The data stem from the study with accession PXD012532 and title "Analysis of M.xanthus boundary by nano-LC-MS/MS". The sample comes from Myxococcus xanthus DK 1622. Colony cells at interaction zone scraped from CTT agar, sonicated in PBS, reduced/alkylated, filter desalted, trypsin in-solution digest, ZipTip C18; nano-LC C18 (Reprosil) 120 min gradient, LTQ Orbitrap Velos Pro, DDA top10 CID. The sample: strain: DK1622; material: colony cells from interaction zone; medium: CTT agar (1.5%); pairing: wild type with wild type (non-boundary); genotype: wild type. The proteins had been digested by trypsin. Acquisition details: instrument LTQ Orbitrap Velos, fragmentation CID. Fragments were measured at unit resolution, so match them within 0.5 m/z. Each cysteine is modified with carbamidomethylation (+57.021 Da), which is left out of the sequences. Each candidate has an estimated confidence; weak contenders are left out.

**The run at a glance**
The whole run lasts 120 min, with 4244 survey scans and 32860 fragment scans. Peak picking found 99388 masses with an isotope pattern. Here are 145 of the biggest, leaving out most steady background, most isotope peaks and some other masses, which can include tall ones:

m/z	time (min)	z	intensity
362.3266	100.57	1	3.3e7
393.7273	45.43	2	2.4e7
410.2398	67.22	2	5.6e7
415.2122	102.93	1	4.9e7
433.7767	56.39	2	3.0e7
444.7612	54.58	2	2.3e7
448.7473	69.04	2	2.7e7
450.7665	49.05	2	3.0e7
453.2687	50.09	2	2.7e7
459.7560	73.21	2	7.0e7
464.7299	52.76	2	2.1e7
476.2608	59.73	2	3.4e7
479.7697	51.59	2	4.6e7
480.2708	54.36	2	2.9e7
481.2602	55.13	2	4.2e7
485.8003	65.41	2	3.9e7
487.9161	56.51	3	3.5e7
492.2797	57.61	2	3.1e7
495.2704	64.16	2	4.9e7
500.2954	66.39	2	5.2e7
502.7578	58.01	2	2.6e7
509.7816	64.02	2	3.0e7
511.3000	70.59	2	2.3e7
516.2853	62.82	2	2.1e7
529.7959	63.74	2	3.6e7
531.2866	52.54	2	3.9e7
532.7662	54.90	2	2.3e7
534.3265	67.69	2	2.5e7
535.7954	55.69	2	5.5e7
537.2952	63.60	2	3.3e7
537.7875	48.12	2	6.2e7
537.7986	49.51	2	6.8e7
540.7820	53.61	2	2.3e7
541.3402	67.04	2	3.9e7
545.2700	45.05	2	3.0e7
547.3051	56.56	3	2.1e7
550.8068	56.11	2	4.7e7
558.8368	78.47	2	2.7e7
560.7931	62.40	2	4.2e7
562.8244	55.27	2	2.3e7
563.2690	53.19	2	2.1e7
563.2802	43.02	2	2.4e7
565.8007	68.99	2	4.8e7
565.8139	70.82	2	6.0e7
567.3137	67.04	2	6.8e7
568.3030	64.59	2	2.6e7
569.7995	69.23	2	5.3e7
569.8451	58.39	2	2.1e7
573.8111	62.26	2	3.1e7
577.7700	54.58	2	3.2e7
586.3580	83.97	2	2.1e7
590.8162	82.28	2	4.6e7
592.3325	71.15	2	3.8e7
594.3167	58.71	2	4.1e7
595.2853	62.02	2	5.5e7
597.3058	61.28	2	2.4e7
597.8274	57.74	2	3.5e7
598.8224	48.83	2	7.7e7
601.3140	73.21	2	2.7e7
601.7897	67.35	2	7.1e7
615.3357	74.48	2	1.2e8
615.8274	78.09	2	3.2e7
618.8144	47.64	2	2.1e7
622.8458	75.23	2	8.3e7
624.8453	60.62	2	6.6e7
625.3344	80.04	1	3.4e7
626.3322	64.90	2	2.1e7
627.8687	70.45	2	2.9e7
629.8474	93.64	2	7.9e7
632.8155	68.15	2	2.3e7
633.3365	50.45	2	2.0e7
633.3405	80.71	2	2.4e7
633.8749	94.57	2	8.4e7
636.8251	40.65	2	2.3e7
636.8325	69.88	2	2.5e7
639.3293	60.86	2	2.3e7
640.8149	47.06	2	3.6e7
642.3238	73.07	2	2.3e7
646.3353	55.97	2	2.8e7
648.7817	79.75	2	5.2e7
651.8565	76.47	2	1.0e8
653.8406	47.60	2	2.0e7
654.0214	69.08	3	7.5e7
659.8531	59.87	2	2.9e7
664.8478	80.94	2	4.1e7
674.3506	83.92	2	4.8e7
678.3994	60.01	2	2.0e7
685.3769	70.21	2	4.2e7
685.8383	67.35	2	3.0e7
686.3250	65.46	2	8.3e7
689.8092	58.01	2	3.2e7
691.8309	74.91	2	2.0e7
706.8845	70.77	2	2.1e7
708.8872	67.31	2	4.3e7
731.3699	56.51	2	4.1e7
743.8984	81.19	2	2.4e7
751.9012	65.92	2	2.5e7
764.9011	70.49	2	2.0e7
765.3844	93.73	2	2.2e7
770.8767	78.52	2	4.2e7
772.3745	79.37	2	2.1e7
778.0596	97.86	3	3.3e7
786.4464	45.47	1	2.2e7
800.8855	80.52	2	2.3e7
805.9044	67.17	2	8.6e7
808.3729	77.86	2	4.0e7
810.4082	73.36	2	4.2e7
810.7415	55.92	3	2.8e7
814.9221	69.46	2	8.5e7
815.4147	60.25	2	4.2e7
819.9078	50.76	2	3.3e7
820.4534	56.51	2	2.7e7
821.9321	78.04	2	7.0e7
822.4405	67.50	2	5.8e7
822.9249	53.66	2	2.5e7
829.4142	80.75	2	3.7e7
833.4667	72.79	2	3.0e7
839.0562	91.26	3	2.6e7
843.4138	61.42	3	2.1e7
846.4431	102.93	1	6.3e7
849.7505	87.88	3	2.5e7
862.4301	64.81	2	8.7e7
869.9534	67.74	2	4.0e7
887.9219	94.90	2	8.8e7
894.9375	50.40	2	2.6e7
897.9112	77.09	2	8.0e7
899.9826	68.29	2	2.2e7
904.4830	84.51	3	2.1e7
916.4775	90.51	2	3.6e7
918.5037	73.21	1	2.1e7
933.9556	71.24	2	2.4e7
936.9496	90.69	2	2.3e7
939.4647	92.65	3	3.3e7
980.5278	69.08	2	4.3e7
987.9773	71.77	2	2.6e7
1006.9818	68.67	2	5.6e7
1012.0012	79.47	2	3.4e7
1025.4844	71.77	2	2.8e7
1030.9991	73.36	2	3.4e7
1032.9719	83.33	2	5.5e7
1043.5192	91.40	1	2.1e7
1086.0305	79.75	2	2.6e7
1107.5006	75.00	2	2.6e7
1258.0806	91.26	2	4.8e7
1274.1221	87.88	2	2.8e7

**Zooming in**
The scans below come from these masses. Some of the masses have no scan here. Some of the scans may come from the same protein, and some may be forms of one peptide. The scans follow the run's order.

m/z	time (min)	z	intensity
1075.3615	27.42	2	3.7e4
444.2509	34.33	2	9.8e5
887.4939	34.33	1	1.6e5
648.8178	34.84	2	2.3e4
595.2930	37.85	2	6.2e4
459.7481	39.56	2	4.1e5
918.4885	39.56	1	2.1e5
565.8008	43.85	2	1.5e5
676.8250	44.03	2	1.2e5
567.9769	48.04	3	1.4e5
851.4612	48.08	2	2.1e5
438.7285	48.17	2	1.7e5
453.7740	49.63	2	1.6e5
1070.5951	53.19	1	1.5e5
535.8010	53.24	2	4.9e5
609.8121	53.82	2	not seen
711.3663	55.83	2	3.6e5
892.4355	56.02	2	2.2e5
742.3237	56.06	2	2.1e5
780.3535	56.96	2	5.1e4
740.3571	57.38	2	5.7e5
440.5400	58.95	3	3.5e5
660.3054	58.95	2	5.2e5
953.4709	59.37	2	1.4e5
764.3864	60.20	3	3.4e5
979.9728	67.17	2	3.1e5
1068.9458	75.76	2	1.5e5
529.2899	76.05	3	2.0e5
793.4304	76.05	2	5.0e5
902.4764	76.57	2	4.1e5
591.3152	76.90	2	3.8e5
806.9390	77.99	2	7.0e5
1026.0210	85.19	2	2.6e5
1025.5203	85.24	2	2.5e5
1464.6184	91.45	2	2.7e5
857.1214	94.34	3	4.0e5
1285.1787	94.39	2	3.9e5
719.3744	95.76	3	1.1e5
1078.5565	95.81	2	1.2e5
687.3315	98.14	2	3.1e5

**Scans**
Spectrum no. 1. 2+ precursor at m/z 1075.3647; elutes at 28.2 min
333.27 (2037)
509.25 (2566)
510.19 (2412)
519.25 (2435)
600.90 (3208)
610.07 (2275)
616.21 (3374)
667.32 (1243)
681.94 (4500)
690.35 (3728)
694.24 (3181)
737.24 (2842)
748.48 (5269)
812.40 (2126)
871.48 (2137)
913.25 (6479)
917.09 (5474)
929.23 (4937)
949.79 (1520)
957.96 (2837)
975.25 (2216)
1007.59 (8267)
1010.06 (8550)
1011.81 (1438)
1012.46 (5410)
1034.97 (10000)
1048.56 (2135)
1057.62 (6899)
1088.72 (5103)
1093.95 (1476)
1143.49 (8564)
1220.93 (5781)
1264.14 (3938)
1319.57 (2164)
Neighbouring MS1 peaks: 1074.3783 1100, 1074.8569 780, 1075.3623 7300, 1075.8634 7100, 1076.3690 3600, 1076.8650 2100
Matches: no reliable match

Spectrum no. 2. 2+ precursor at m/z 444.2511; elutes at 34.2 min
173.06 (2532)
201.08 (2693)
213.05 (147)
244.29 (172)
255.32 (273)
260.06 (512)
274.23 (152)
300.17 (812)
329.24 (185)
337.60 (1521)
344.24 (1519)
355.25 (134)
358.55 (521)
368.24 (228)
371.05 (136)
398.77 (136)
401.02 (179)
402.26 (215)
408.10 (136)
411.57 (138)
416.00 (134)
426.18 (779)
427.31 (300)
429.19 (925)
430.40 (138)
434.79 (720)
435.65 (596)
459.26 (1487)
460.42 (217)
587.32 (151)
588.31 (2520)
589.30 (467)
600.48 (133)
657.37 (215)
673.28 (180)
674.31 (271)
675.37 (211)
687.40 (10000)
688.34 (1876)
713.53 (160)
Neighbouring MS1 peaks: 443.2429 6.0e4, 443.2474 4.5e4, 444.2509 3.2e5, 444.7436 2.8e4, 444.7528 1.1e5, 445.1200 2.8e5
Matches:
#1 TVVEGQVR, probability 99%
Protein: Lipoprotein (MXAN_1689, Q1DBN2)
Peaks accounted for: 402.26 -> y3, 459.26 -> y4, 588.31 -> y5, 687.40 -> y6, 344.24 -> y6^2, 201.08 -> b2, 300.17 -> b3, 429.19 -> b4, 173.06 -> a2, 460.42 -> y4+i, 589.30 -> y5+i, 688.34 -> y6+i

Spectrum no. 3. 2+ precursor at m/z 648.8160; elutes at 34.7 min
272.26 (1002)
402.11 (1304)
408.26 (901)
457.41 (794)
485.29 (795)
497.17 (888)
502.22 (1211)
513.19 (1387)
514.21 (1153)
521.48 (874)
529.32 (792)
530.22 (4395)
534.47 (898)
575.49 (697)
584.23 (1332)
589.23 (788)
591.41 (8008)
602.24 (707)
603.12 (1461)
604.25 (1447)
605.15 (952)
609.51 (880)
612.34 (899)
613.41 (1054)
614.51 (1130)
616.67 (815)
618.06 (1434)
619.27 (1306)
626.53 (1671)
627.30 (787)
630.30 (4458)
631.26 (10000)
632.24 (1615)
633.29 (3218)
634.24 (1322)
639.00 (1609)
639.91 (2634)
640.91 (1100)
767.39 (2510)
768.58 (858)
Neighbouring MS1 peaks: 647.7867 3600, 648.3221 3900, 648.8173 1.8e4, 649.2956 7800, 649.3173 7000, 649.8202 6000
Matches:
#1 DREEGPVGPGQR, probability 98%
Protein: DEAD/DEAH box helicase (MXAN_4864, Q1D2V0)
Peaks accounted for: 457.41 -> y4, 613.41 -> y6, 767.39 -> y8, 591.41 -> y11^2, 272.26 -> b2, 530.22 -> b4, 513.19 -> b4-17, 502.22 -> a4, 639.91 -> precursor-18^2, 768.58 -> y8+i

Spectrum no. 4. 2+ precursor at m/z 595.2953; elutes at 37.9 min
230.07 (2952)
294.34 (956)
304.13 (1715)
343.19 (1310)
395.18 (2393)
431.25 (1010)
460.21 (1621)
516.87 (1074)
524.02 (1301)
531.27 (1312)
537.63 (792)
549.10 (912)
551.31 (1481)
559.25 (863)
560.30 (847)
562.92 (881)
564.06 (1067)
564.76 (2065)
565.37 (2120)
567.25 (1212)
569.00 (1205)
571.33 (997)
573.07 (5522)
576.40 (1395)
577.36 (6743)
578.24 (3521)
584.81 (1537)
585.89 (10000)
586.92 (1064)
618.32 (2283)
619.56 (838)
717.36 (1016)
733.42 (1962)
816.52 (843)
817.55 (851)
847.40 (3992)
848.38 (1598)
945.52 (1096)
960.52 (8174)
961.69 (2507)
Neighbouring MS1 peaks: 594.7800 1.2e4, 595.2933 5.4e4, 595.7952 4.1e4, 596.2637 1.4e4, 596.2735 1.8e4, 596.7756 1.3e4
Matches:
#1 TQLNDSAGVER, probability 99%
Protein: DEAD/DEAH box helicase (MXAN_4864, Q1D2V0)
Peaks accounted for: 304.13 -> y2, 460.21 -> y4, 531.27 -> y5, 618.32 -> y6, 733.42 -> y7, 847.40 -> y8, 960.52 -> y9, 230.07 -> b2, 343.19 -> b3, 585.89 -> precursor-18^2, 848.38 -> y8+i, 961.69 -> y9+i

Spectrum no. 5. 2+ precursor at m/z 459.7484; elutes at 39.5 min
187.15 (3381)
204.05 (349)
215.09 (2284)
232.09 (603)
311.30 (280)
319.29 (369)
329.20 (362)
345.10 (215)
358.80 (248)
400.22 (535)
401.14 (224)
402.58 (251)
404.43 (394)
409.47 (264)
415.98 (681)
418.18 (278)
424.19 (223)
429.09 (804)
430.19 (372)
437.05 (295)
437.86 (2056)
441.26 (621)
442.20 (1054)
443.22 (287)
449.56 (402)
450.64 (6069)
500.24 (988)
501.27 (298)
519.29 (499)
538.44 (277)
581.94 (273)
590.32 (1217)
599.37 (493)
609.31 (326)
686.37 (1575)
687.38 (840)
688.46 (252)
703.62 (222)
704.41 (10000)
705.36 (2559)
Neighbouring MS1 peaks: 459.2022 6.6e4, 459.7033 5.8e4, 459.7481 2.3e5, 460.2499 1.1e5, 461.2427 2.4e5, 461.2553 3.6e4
Matches:
#1 TLNADGSLK, probability 99%
Protein: Lipoprotein (MXAN_1689, Q1DBN2)
Peaks accounted for: 519.29 -> y5, 590.32 -> y6, 704.41 -> y7, 215.09 -> b2, 400.22 -> b4, 686.37 -> y7-18, 311.30 -> b3-18, 187.15 -> a2, 450.64 -> precursor-18^2, 705.36 -> y7+i

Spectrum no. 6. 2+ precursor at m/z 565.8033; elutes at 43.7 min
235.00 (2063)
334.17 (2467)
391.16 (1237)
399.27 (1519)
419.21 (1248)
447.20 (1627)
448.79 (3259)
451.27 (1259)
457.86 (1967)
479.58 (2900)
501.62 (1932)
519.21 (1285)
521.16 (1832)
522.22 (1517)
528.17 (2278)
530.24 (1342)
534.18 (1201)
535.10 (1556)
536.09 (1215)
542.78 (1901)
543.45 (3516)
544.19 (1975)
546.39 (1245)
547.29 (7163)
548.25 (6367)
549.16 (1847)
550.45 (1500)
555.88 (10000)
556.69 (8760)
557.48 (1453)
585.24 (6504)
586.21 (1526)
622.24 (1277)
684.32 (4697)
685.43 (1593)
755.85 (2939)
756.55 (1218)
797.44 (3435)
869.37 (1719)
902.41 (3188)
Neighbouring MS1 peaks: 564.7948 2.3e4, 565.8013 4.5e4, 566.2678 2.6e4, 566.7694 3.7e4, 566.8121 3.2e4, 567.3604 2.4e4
Matches: no reliable match

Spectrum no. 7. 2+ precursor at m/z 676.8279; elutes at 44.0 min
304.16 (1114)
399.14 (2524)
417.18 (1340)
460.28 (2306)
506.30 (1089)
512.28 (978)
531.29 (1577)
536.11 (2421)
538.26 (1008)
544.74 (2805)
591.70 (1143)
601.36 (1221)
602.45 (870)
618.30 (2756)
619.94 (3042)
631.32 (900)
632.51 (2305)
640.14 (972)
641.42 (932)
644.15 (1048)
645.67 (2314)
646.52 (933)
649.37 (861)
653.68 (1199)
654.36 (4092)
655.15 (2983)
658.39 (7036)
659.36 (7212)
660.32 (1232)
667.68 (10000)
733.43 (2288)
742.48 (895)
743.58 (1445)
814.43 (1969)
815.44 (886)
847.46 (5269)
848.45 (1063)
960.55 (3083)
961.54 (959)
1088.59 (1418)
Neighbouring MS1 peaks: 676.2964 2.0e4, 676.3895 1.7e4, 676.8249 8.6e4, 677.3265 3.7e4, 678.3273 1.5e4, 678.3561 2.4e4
Compared with scan 4, this peptide measures about 163.07 Da heavier. Shared peaks include that scan's y2, y4, y5, y6, y7, y8 and y9. Shifted by that mass: that scan's b3 to 506.30 (b4 here).
Matches:
#1 YTQLNDSAGVER, probability 99%
Protein: DEAD/DEAH box helicase (MXAN_4864, Q1D2V0)
Peaks accounted for: 304.16 -> y2, 460.28 -> y4, 531.29 -> y5, 618.30 -> y6, 733.43 -> y7, 847.46 -> y8, 960.55 -> y9, 1088.59 -> y10, 544.74 -> y10^2, 506.30 -> b4, 601.36 -> y6-17, 667.68 -> precursor-18^2, 848.45 -> y8+i, 961.54 -> y9+i

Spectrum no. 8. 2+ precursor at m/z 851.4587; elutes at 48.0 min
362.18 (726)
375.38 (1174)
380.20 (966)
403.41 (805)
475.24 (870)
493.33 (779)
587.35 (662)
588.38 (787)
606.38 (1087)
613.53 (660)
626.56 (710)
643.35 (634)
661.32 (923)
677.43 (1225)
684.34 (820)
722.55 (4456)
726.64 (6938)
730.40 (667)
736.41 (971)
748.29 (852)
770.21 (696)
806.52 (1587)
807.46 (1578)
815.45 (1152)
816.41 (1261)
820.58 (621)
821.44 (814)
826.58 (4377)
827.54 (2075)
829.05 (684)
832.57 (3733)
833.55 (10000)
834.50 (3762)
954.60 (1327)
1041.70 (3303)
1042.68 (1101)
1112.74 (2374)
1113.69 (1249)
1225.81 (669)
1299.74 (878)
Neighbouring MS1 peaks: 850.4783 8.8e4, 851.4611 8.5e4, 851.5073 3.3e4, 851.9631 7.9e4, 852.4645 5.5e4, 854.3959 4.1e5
Matches:
#1 YSPELASKPQVVAANK, probability 99%
Protein: GTPase Obg (obg, Q1DC95)
Peaks accounted for: 403.41 -> y4, 826.58 -> y8, 954.60 -> y9, 1041.70 -> y10, 1112.74 -> y11, 1225.81 -> y12, 613.53 -> y12^2, 726.64 -> y14^2, 770.21 -> y15^2, 661.32 -> b6, 748.29 -> b7, 1299.74 -> b12, 643.35 -> b6-18, 730.40 -> b7-18, 827.54 -> y8+i, 1042.68 -> y10+i, 1113.69 -> y11+i

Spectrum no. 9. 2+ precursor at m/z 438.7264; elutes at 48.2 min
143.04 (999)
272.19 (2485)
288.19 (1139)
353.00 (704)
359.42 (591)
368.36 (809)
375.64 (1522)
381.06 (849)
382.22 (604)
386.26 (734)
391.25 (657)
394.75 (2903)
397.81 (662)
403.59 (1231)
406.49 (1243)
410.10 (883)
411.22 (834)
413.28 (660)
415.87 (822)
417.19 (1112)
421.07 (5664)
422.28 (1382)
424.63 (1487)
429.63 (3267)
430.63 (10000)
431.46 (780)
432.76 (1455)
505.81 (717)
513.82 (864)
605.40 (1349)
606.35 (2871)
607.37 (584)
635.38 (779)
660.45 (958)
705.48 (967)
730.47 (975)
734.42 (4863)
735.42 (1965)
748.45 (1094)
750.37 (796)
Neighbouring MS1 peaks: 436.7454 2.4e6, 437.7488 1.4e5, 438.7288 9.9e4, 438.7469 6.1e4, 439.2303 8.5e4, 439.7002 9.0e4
Matches:
#1 AAEDMVLK, probability 98%
Protein: GTPase Obg (obg, Q1DC95)
Peaks accounted for: 359.42 -> y3, 605.40 -> y5, 734.42 -> y6, 143.04 -> b2, 272.19 -> b3, 730.47 -> b7, 429.63 -> precursor-18^2, 430.63 -> precursor-17^2, 735.42 -> y6+i

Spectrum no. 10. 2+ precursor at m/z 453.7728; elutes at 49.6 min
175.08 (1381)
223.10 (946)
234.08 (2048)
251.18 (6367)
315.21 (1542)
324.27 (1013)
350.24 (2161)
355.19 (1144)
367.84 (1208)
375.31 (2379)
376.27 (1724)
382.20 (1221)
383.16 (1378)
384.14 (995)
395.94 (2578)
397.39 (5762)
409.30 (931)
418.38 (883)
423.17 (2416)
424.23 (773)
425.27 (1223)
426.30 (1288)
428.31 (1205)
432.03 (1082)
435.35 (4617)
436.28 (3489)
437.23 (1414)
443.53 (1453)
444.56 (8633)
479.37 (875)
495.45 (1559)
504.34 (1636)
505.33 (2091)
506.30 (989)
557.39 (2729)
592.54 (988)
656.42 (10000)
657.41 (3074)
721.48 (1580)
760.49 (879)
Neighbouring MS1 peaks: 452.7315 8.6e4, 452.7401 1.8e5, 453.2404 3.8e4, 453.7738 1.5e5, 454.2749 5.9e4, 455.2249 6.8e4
Matches:
#1 LHVEIPAK, probability 99%
Protein: GTPase Obg (obg, Q1DC95)
Peaks accounted for: 315.21 -> y3, 428.31 -> y4, 557.39 -> y5, 656.42 -> y6, 397.39 -> y7^2, 251.18 -> b2, 350.24 -> b3, 479.37 -> b4, 760.49 -> b7, 223.10 -> a2, 444.56 -> precursor-18^2, 657.41 -> y6+i

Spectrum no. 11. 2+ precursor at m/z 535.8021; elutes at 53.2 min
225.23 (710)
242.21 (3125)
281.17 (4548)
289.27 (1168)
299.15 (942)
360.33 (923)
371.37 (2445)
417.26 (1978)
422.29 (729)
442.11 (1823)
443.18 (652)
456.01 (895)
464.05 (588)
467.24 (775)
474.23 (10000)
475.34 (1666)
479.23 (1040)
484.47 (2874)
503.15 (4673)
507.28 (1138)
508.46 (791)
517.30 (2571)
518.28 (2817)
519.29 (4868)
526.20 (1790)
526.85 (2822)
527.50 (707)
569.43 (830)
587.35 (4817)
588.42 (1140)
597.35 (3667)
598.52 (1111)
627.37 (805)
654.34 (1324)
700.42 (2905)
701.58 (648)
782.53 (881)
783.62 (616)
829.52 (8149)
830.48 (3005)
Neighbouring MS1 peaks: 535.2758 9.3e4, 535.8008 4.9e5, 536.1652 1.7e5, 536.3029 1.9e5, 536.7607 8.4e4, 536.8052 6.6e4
Matches:
#1 IQELLGGAGGR, probability 99%
Protein: Encapsulin nanocompartment cargo protein EncD (encD, Q1D9P3)
Peaks accounted for: 289.27 -> y3, 360.33 -> y4, 417.26 -> y5, 474.23 -> y6, 587.35 -> y7, 700.42 -> y8, 829.52 -> y9, 479.23 -> y10^2, 242.21 -> b2, 371.37 -> b3, 484.47 -> b4, 597.35 -> b5, 654.34 -> b6, 782.53 -> b8, 225.23 -> b2-17, 467.24 -> b4-17, 569.43 -> a5 or y7-18, 526.85 -> precursor-18^2, 475.34 -> y6+i, 588.42 -> y7+i, 598.52 -> b5+i, 701.58 -> y8+i, 830.48 -> y9+i

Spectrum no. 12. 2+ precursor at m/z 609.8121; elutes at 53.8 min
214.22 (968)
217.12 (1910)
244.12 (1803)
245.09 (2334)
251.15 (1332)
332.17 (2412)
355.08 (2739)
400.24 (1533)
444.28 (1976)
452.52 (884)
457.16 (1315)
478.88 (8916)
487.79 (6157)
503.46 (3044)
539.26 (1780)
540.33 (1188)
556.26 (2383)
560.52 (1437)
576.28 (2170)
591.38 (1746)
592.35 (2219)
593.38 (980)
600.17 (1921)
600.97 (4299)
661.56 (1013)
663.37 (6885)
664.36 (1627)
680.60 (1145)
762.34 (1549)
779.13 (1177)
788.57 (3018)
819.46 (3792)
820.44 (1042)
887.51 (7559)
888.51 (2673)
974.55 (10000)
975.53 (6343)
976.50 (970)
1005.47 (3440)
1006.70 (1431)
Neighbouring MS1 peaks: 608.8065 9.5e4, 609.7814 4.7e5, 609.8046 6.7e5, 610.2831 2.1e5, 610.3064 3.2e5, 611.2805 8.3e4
Matches:
#1 LMSPETGLGDAK, probability 90%
Protein: Lipoprotein (MXAN_1689, Q1DBN2)
Peaks accounted for: 503.46 -> y5, 887.51 -> y9, 444.28 -> y9^2, 974.55 -> y10, 487.79 -> y10^2, 245.09 -> b2, 332.17 -> b3, 217.12 -> a2, 600.97 -> precursor-18^2, 888.51 -> y9+i, 975.53 -> y10+i

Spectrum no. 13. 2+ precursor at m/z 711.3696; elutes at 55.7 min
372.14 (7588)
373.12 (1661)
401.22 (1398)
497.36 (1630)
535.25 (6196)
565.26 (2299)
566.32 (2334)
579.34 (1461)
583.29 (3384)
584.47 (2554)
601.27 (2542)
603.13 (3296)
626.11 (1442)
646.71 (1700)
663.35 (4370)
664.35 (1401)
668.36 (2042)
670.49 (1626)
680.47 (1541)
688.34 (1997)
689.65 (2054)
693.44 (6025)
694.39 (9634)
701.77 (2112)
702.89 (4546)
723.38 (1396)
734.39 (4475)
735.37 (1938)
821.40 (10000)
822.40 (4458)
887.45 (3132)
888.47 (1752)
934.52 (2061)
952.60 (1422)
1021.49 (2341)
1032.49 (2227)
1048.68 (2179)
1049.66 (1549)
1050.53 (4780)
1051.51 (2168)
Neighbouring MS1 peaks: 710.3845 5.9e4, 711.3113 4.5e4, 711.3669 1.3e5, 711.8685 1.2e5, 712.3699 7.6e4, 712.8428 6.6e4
Matches:
#1 ATVESLSAQYPGAK, probability 99%
Protein: Diguanylate cyclase (MXAN_5347, Q1D1H6)
Peaks accounted for: 372.14 -> y4, 535.25 -> y5, 663.35 -> y6, 734.39 -> y7, 821.40 -> y8, 934.52 -> y9, 1021.49 -> y10, 401.22 -> b4, 601.27 -> b6, 688.34 -> b7, 887.45 -> b9, 1050.53 -> b10, 583.29 -> b6-18, 1032.49 -> b10-18, 373.12 -> y4+i, 664.35 -> y6+i, 735.37 -> y7+i, 822.40 -> y8+i, 888.47 -> b9+i, 1051.51 -> b10+i

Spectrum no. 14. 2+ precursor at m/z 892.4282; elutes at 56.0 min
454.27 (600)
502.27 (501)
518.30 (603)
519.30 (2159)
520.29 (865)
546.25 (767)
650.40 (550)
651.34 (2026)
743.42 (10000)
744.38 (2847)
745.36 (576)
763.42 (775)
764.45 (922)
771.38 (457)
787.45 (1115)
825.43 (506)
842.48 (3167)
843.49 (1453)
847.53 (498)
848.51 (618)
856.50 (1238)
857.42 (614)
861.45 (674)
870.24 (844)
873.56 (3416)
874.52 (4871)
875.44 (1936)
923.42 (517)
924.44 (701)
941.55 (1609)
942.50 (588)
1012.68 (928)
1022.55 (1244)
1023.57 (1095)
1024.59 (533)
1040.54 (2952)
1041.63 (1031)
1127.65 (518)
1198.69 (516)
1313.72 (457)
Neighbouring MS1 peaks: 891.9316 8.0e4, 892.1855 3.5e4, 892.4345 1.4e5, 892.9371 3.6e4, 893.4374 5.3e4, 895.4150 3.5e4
Matches:
#1 IGGN[+0.9840]GADADAVVPQDVER, probability 40%
#2 another sequence or form, probability 60%
Protein: Type IV pilus biogenesis protein PilM (pilM, Q1D0B0), if the peptide is right
Peaks accounted for: 518.30 -> y4, 743.42 -> y6, 842.48 -> y7, 941.55 -> y8, 1012.68 -> y9, 1127.65 -> y10, 1198.69 -> y11, 1313.72 -> y12, 942.50 -> b11, 454.27 -> b6-17, 924.44 -> b11-18, 744.38 -> y6+i

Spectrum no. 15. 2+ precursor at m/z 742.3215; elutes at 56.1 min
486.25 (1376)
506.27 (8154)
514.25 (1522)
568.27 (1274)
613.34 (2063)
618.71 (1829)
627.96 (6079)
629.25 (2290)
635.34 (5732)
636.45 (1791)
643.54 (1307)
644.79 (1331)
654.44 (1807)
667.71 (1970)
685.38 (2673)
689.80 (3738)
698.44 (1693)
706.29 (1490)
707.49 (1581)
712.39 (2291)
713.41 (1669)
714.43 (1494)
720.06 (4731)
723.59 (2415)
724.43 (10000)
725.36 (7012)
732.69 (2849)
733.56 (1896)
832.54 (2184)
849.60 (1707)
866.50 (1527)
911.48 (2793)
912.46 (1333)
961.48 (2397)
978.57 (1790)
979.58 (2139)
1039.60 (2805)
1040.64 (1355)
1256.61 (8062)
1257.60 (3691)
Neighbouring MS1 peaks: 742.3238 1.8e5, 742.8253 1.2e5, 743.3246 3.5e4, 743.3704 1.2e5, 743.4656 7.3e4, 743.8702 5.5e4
Matches:
#1 NIGCQYLEGCNR, probability 99%
Protein: Pilus biogenesis operon protein (MXAN_0362, Q1DFD7)
Peaks accounted for: 506.27 -> y4, 635.34 -> y5, 911.48 -> y7, 1039.60 -> y8, 1256.61 -> y10, 685.38 -> y11^2, 849.60 -> b7, 978.57 -> b8, 961.48 -> b8-17, 636.45 -> y5+i, 912.46 -> y7+i, 1040.64 -> y8+i, 1257.60 -> y10+i

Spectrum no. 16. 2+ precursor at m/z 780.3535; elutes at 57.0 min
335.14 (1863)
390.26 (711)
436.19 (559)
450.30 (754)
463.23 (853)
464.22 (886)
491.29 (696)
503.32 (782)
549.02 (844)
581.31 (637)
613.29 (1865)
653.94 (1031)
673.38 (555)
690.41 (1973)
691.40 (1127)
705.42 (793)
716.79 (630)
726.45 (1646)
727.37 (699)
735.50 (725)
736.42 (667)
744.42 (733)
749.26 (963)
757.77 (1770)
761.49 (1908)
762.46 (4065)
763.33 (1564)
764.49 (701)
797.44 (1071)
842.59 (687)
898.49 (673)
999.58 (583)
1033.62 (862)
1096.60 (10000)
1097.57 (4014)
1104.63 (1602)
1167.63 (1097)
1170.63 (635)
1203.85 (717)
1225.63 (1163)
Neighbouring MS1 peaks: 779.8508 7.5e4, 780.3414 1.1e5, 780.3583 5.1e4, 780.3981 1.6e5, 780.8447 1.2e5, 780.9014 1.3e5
Matches: not identified

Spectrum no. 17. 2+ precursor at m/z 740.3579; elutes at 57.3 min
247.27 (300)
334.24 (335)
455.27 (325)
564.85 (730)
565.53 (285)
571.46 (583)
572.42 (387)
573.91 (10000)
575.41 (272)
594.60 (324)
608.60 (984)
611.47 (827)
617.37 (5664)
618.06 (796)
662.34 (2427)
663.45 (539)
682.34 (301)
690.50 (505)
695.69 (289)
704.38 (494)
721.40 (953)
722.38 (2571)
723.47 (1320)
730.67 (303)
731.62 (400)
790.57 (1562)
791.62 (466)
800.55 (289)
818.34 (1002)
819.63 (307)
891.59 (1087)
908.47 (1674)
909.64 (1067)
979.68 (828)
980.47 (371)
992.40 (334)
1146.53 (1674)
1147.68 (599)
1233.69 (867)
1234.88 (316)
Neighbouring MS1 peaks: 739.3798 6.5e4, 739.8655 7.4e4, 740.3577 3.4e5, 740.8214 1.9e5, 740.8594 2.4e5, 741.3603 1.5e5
Matches:
#1 FVSPGTTGAPCMVR, probability 99%
Protein: Lipoprotein (MXAN_1689, Q1DBN2)
Peaks accounted for: 662.34 -> y5, 790.57 -> y7, 891.59 -> y8, 992.40 -> y9, 1146.53 -> y11, 573.91 -> y11^2, 1233.69 -> y12, 617.37 -> y12^2, 247.27 -> b2, 334.24 -> b3, 690.50 -> b7, 818.34 -> b9, 564.85 -> y11-18^2, 608.60 -> y12-18^2, 571.46 -> b6-18, 800.55 -> b9-18, 731.62 -> precursor-18^2, 663.45 -> y5+i, 791.62 -> y7+i, 1147.68 -> y11+i, 1234.88 -> y12+i

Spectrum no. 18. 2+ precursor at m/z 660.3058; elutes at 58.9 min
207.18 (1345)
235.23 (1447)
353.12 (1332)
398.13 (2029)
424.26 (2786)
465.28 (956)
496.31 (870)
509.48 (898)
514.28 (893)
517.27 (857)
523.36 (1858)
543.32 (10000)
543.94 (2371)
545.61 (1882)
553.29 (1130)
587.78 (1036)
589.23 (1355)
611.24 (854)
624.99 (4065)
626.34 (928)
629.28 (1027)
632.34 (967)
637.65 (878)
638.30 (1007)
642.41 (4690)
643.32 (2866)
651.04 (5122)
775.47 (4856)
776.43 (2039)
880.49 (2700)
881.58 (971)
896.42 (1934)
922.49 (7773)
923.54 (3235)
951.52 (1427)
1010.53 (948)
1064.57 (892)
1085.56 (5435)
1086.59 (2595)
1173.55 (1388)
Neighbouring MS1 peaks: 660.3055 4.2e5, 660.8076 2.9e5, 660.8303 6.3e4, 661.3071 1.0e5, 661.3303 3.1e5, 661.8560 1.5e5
Matches:
#1 AYYFDHVNYK, probability 99%
Protein: Lipoprotein (MXAN_1689, Q1DBN2)
Peaks accounted for: 424.26 -> y3, 523.36 -> y4, 775.47 -> y6, 922.49 -> y7, 1085.56 -> y8, 543.32 -> y8^2, 624.99 -> y9^2, 235.23 -> b2, 398.13 -> b3, 896.42 -> b7, 1010.53 -> b8, 1173.55 -> b9, 207.18 -> a2, 517.27 -> a4, 632.34 -> a5, 651.04 -> precursor-18^2, 776.43 -> y6+i, 923.54 -> y7+i, 1086.59 -> y8+i

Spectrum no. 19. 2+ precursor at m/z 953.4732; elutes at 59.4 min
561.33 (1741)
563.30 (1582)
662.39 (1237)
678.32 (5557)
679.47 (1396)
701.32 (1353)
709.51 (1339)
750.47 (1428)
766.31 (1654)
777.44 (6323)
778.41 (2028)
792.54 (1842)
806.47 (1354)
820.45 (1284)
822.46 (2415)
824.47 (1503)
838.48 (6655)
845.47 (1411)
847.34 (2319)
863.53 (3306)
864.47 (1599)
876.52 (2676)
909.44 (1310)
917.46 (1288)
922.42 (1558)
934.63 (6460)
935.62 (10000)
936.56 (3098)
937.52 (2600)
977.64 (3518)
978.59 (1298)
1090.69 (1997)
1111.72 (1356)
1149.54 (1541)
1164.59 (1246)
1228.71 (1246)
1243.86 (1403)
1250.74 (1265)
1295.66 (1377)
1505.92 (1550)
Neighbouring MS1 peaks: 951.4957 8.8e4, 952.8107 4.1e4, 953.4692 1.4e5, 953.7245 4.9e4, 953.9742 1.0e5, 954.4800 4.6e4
Matches:
#1 VLSTGNDELTVVDTSNNK, probability 90%
Protein: Lipoprotein (MXAN_3271, Q1D7A3)
Peaks accounted for: 563.30 -> y5, 678.32 -> y6, 777.44 -> y7, 876.52 -> y8, 977.64 -> y9, 1090.69 -> y10, 1505.92 -> y14, 1228.71 -> b12, 838.48 -> y16-18^2, 1111.72 -> b11-18, 679.47 -> y6+i, 778.41 -> y7+i, 978.59 -> y9+i

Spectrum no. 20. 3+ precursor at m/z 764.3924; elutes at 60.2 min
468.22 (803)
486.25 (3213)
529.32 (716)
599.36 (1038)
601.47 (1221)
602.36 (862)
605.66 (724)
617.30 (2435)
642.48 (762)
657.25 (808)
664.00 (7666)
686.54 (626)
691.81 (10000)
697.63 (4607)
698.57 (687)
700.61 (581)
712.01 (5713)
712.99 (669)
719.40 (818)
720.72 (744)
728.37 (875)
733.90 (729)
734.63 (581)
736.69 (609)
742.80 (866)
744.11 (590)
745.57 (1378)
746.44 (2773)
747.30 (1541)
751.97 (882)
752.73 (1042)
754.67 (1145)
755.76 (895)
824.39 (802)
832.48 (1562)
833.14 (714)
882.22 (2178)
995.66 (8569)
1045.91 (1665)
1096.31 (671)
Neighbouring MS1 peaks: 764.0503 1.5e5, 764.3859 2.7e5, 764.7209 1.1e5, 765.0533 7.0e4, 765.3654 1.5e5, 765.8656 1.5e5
Matches:
#1 VTTPEVQLPDNSGTNHAPSIGR at M+1, probability 70%
#2 VTTPEVQLPDN[+0.9840]SGTNHAPSIGR, probability 5%
#3 VTTPEVQLPDNSGTN[+0.9840]HAPSIGR, probability 5%
#4 VTTPEVQ[+0.9840]LPDNSGTNHAPSIGR, probability 5%
Protein: Pilus biogenesis operon protein (MXAN_0362, Q1DFD7)
Peaks accounted for (first sequence): 529.32 -> y5, 605.66 -> y12^2, 712.01 -> y14^2, 832.48 -> y16^2, 882.22 -> y17^2, 1045.91 -> y20^2, 697.63 -> y20^3, 719.40 -> y7-18, 599.36 -> a6

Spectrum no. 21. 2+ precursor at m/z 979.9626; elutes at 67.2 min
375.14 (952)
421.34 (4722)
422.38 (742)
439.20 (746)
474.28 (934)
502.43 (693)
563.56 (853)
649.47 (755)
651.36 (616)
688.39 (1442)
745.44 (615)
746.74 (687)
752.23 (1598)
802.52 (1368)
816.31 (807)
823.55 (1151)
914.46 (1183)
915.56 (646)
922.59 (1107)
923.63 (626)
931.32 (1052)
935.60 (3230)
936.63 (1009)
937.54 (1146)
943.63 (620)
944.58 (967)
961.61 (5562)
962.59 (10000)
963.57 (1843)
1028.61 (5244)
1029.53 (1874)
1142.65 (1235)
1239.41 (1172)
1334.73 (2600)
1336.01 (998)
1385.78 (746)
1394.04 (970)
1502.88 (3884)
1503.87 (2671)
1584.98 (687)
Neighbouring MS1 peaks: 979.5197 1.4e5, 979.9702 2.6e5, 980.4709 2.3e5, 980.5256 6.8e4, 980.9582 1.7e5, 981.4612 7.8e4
Matches:
#1 AAWNMDQNPEGGTIVAER, probability 99%
Protein: Pilus biogenesis operon protein (MXAN_0362, Q1DFD7)
Peaks accounted for: 375.14 -> y3, 474.28 -> y4, 688.39 -> y6, 745.44 -> y7, 802.52 -> y8, 1028.61 -> y10, 1142.65 -> y11, 1385.78 -> y13, 816.31 -> y15^2, 944.58 -> y17^2, 931.32 -> b8, 1584.98 -> b15, 935.60 -> y17-18^2, 914.46 -> b8-17 or y9-17, 1029.53 -> y10+i

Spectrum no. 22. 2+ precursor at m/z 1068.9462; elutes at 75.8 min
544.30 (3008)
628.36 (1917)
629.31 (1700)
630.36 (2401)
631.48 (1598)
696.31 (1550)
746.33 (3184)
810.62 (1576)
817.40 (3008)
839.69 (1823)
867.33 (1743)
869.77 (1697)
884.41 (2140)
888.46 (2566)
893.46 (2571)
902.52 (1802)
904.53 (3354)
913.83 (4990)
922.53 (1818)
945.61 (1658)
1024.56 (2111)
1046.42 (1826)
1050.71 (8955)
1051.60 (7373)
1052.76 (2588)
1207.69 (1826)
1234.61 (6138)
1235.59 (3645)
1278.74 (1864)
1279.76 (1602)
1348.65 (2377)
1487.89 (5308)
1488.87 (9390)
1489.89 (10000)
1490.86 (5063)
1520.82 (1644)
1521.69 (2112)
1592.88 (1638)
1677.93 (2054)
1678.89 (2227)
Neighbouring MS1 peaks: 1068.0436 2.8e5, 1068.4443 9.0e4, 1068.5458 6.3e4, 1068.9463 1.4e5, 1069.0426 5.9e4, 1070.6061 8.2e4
Matches:
#1 FYFGTGDNPDEFSDGPENK at M+1, probability 90%
Protein: Pilus biogenesis operon protein (MXAN_0362, Q1DFD7)
Peaks accounted for: 544.30 -> y5, 746.33 -> y7, 893.46 -> y8, 1234.61 -> y11, 1348.65 -> y12, 1520.82 -> y14, 913.83 -> y17^2, 902.52 -> b8, 884.41 -> b8-18, 1235.59 -> y11+i

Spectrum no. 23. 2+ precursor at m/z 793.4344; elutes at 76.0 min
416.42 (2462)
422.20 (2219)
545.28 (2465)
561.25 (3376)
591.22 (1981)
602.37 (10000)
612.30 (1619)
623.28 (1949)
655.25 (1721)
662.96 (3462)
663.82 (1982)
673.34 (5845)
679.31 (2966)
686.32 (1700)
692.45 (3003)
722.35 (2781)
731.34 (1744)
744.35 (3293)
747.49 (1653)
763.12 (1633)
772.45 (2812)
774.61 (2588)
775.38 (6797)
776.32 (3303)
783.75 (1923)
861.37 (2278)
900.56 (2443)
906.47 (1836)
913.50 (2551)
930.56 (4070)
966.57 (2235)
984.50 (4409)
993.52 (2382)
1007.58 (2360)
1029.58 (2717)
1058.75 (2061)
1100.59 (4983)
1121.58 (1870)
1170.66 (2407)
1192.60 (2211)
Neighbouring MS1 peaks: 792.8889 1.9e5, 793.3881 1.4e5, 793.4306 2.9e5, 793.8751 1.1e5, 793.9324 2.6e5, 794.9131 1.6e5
Matches:
#1 VLSSVAEQVAGEIQR, probability 99%
Protein: Type IV pilus biogenesis protein PilM (pilM, Q1D0B0)
Peaks accounted for: 416.42 -> y3, 545.28 -> y4, 602.37 -> y5, 673.34 -> y6, 772.45 -> y7, 900.56 -> y8, 1029.58 -> y9, 1100.59 -> y10, 744.35 -> y14^2, 686.32 -> b7, 913.50 -> b9, 984.50 -> b10, 1170.66 -> b12, 966.57 -> b10-18

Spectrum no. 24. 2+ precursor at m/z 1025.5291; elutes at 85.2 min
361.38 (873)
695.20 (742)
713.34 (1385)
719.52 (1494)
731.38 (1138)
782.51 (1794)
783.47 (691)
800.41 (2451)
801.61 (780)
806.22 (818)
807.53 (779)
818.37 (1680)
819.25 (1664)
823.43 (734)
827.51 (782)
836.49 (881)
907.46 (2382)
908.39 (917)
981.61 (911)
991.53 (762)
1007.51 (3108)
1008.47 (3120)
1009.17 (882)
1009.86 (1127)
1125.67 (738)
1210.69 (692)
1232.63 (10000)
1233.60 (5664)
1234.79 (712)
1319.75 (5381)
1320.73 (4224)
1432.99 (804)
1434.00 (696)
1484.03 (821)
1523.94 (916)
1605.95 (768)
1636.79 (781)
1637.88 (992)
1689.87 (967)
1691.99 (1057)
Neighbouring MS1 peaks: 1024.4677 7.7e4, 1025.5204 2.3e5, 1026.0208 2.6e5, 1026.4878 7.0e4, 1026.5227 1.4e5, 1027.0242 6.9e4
Matches:
#1 SATVSGDLSPDIANDFVITK, probability 90%
Protein: Pilus biogenesis operon protein (MXAN_0362, Q1DFD7)
Peaks accounted for: 361.38 -> y3, 836.49 -> y7, 907.46 -> y8, 1232.63 -> y11, 1319.75 -> y12, 1432.99 -> y13, 1691.99 -> y16, 731.38 -> b8, 818.37 -> b9, 1689.87 -> b17, 713.34 -> b8-18, 800.41 -> b9-18, 1125.67 -> b12-18, 908.39 -> y8+i, 1233.60 -> y11+i, 1320.73 -> y12+i, 1434.00 -> y13+i

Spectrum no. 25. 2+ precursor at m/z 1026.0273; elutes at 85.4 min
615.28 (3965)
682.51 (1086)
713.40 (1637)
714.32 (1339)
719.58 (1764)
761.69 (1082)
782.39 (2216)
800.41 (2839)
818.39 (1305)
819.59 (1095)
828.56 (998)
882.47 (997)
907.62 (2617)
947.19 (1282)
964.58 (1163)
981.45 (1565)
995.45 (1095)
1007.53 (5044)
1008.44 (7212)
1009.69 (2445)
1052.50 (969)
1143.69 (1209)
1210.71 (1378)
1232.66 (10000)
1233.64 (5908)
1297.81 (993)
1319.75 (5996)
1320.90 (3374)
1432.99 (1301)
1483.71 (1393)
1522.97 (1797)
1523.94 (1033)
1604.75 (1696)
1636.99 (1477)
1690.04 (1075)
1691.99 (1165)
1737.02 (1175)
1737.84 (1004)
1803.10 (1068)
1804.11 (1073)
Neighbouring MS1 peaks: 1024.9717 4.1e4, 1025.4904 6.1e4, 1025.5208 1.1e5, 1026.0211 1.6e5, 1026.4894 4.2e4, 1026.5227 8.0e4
Matches:
#1 SATVSGDLSPDIANDFVITK at M+1, probability 90%
Protein: Pilus biogenesis operon protein (MXAN_0362, Q1DFD7)
Peaks accounted for: 907.62 -> y8, 1232.66 -> y11, 1319.75 -> y12, 1432.99 -> y13, 1604.75 -> y15, 1691.99 -> y16, 818.39 -> b9, 1143.69 -> b12, 1690.04 -> b17, 1803.10 -> b18, 713.40 -> b8-18, 800.41 -> b9-18, 1233.64 -> y11+i, 1320.90 -> y12+i, 1804.11 -> b18+i

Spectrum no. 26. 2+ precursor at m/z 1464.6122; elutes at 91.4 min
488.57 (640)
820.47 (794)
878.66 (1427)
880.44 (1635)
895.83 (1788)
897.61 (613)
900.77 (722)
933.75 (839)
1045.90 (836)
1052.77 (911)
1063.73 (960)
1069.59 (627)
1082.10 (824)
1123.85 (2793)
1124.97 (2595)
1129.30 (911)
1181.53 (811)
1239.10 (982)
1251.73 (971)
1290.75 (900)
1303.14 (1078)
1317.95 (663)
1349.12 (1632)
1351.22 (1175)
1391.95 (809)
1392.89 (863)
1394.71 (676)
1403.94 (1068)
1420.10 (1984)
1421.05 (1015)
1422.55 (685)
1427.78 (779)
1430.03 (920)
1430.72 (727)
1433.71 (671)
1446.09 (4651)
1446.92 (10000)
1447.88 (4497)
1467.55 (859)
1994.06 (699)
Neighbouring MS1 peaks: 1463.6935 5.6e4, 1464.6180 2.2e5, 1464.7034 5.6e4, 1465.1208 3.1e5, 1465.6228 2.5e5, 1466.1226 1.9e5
Matches: no reliable match

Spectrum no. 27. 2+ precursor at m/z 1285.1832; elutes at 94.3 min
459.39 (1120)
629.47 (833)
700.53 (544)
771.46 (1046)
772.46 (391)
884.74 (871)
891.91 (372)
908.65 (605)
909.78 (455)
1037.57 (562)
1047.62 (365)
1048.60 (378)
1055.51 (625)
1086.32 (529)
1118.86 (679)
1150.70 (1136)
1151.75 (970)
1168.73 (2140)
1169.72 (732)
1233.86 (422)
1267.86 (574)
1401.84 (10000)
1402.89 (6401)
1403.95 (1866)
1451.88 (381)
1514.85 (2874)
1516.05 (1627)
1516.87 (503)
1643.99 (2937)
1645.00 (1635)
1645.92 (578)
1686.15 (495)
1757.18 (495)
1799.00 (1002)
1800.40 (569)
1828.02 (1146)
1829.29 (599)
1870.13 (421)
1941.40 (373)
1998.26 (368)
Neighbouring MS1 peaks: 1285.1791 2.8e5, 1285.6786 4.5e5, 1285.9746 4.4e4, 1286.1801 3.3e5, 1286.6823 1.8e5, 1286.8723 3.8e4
Matches:
#1 AQTVGIGDAIELPADAYIAAGLPGTGK, probability 99%
Protein: Lipoprotein (MXAN_1689, Q1DBN2)
Peaks accounted for: 459.39 -> y5, 629.47 -> y7, 700.53 -> y8, 771.46 -> y9, 884.74 -> y10, 1047.62 -> y11, 1118.86 -> y12, 1233.86 -> y13, 1401.84 -> y15, 1514.85 -> y16, 1643.99 -> y17, 1757.18 -> y18, 1828.02 -> y19, 1055.51 -> b11, 1168.73 -> b12, 1451.88 -> b15, 1686.15 -> b17, 1799.00 -> b18, 1870.13 -> b19, 1998.26 -> b21, 908.65 -> b10-18, 1037.57 -> b11-18, 1150.70 -> b12-18, 772.46 -> y9+i, 1169.72 -> b12+i, 1402.89 -> y15+i, 1645.00 -> y17+i

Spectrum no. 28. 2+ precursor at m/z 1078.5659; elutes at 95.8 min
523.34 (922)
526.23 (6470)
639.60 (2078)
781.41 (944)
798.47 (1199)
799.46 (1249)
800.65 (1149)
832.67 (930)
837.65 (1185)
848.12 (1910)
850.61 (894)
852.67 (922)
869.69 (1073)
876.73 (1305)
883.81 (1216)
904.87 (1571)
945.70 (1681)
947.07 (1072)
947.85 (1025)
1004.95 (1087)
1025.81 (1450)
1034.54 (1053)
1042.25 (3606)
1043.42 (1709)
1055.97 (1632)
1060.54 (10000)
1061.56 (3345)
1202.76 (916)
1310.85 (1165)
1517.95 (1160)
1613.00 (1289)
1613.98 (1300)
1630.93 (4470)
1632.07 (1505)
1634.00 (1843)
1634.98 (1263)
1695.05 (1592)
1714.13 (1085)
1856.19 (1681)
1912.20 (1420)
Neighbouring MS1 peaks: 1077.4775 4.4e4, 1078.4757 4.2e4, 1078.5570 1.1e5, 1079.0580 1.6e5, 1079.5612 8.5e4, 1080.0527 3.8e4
Matches:
#1 SFINPGTEGDIAAMLLPGAPGK, probability 90%
Protein: Lipoprotein (MXAN_1689, Q1DBN2)
Peaks accounted for: 526.23 -> y6, 639.60 -> y7, 883.81 -> y9, 1025.81 -> y11, 1310.85 -> y14, 799.46 -> y17^2, 1695.05 -> y18, 848.12 -> y18^2, 1202.76 -> b12, 1517.95 -> b15, 1630.93 -> b16, 1856.19 -> b19, 1613.00 -> b16-18, 1632.07 -> b16+i

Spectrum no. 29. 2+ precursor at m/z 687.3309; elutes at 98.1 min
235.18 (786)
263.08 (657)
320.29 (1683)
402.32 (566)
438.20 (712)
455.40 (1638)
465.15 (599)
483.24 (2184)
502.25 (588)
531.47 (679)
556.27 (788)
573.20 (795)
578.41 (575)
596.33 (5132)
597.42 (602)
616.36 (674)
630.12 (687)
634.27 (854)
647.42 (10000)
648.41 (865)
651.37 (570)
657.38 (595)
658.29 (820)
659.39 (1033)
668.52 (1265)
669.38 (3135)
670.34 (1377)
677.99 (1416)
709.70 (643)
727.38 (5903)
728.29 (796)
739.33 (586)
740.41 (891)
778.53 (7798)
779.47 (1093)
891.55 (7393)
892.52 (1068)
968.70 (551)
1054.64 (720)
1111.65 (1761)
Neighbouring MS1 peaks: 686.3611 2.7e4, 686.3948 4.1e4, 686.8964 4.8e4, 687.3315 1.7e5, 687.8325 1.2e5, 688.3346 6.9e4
Matches:
#1 DFGYLMPFLDR, probability 99%
Protein: Encapsulin nanocompartment cargo protein EncD (encD, Q1D9P3)
Peaks accounted for: 647.42 -> y5, 778.53 -> y6, 891.55 -> y7, 1054.64 -> y8, 1111.65 -> y9, 556.27 -> y9^2, 630.12 -> y10^2, 263.08 -> b2, 320.29 -> b3, 483.24 -> b4, 596.33 -> b5, 727.38 -> b6, 465.15 -> b4-18, 578.41 -> b5-18, 235.18 -> a2, 455.40 -> a4, 597.42 -> b5+i, 648.41 -> y5+i, 728.29 -> b6+i, 779.47 -> y6+i, 892.52 -> y7+i

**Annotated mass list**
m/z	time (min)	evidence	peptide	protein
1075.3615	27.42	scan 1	no label	-
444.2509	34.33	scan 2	TVVEGQVR	Lipoprotein (Q1DBN2)
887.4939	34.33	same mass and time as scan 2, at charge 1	TVVEGQVR	Lipoprotein (Q1DBN2)
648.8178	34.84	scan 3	DREEGPVGPGQR	DEAD/DEAH box helicase (Q1D2V0)
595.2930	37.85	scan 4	TQLNDSAGVER	DEAD/DEAH box helicase (Q1D2V0)
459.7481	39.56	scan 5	TLNADGSLK	Lipoprotein (Q1DBN2)
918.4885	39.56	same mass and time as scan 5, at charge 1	TLNADGSLK	Lipoprotein (Q1DBN2)
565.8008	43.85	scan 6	no label	-
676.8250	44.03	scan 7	YTQLNDSAGVER	DEAD/DEAH box helicase (Q1D2V0)
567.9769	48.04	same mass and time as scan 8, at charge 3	YSPELASKPQVVAANK	obg
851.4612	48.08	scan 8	YSPELASKPQVVAANK	obg
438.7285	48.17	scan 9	AAEDMVLK	obg
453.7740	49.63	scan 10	LHVEIPAK	obg
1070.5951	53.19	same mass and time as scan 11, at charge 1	IQELLGGAGGR	encD
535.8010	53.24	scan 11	IQELLGGAGGR	encD
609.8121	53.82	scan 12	LMSPETGLGDAK	Lipoprotein (Q1DBN2)
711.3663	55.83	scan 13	ATVESLSAQYPGAK	Diguanylate cyclase (Q1D1H6)
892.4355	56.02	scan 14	IGGN[+0.9840]GADADAVVPQDVER (only a guess)	pilM, if the peptide is right
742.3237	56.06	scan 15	NIGCQYLEGCNR	Pilus biogenesis operon protein (Q1DFD7)
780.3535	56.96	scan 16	no label	-
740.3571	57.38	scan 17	FVSPGTTGAPCMVR	Lipoprotein (Q1DBN2)
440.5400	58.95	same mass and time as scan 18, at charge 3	AYYFDHVNYK	Lipoprotein (Q1DBN2)
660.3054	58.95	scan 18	AYYFDHVNYK	Lipoprotein (Q1DBN2)
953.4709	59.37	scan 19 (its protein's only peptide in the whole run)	VLSTGNDELTVVDTSNNK	Lipoprotein (Q1D7A3) (rests on one peptide)
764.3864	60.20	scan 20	VTTPEVQLPDNSGTNHAPSIGR at M+1 (uncertain)	Pilus biogenesis operon protein (Q1DFD7)
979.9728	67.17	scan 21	AAWNMDQNPEGGTIVAER	Pilus biogenesis operon protein (Q1DFD7)
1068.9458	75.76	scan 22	FYFGTGDNPDEFSDGPENK at M+1	Pilus biogenesis operon protein (Q1DFD7)
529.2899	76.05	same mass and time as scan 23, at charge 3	VLSSVAEQVAGEIQR	pilM
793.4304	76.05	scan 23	VLSSVAEQVAGEIQR	pilM
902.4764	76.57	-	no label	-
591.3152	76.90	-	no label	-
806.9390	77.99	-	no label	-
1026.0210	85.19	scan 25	SATVSGDLSPDIANDFVITK at M+1	Pilus biogenesis operon protein (Q1DFD7)
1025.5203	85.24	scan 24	SATVSGDLSPDIANDFVITK	Pilus biogenesis operon protein (Q1DFD7)
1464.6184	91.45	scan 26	no label	-
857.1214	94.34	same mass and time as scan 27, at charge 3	AQTVGIGDAIELPADAYIAAGLPGTGK	Lipoprotein (Q1DBN2)
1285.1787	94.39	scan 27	AQTVGIGDAIELPADAYIAAGLPGTGK	Lipoprotein (Q1DBN2)
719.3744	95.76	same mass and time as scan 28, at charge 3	SFINPGTEGDIAAMLLPGAPGK	Lipoprotein (Q1DBN2)
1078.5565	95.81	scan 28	SFINPGTEGDIAAMLLPGAPGK	Lipoprotein (Q1DBN2)
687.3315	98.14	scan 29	DFGYLMPFLDR	encD

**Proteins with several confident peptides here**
- Scans 2, 5, 12, 17, 18, 27 and 28: 7 peptides of Lipoprotein (MXAN_1689, Q1DBN2). These scans cover residues 62-88, 103-111, 141-150, 257-270, 287-308 and 397-416 of its 422 residues.
- Scans 3, 4 and 7: 3 peptides of DEAD/DEAH box helicase (MXAN_4864, Q1D2V0). These scans cover residues 57-68 and 577-588 of its 626 residues.
- Scans 8, 9 and 10: 3 peptides of GTPase Obg (obg, Q1DC95). These scans cover residues 82-89, 270-285 and 339-346 of its 485 residues.
- Scans 11 and 29: 2 peptides of Encapsulin nanocompartment cargo protein EncD (encD, Q1D9P3). These scans cover residues 13-23 and 54-64 of its 109 residues.
- Scans 15, 20, 21, 22, 24 and 25: 5 peptides of Pilus biogenesis operon protein (MXAN_0362, Q1DFD7). These scans cover residues 371-400, 513-532, 1073-1094 and 1250-1268 of its 1419 residues.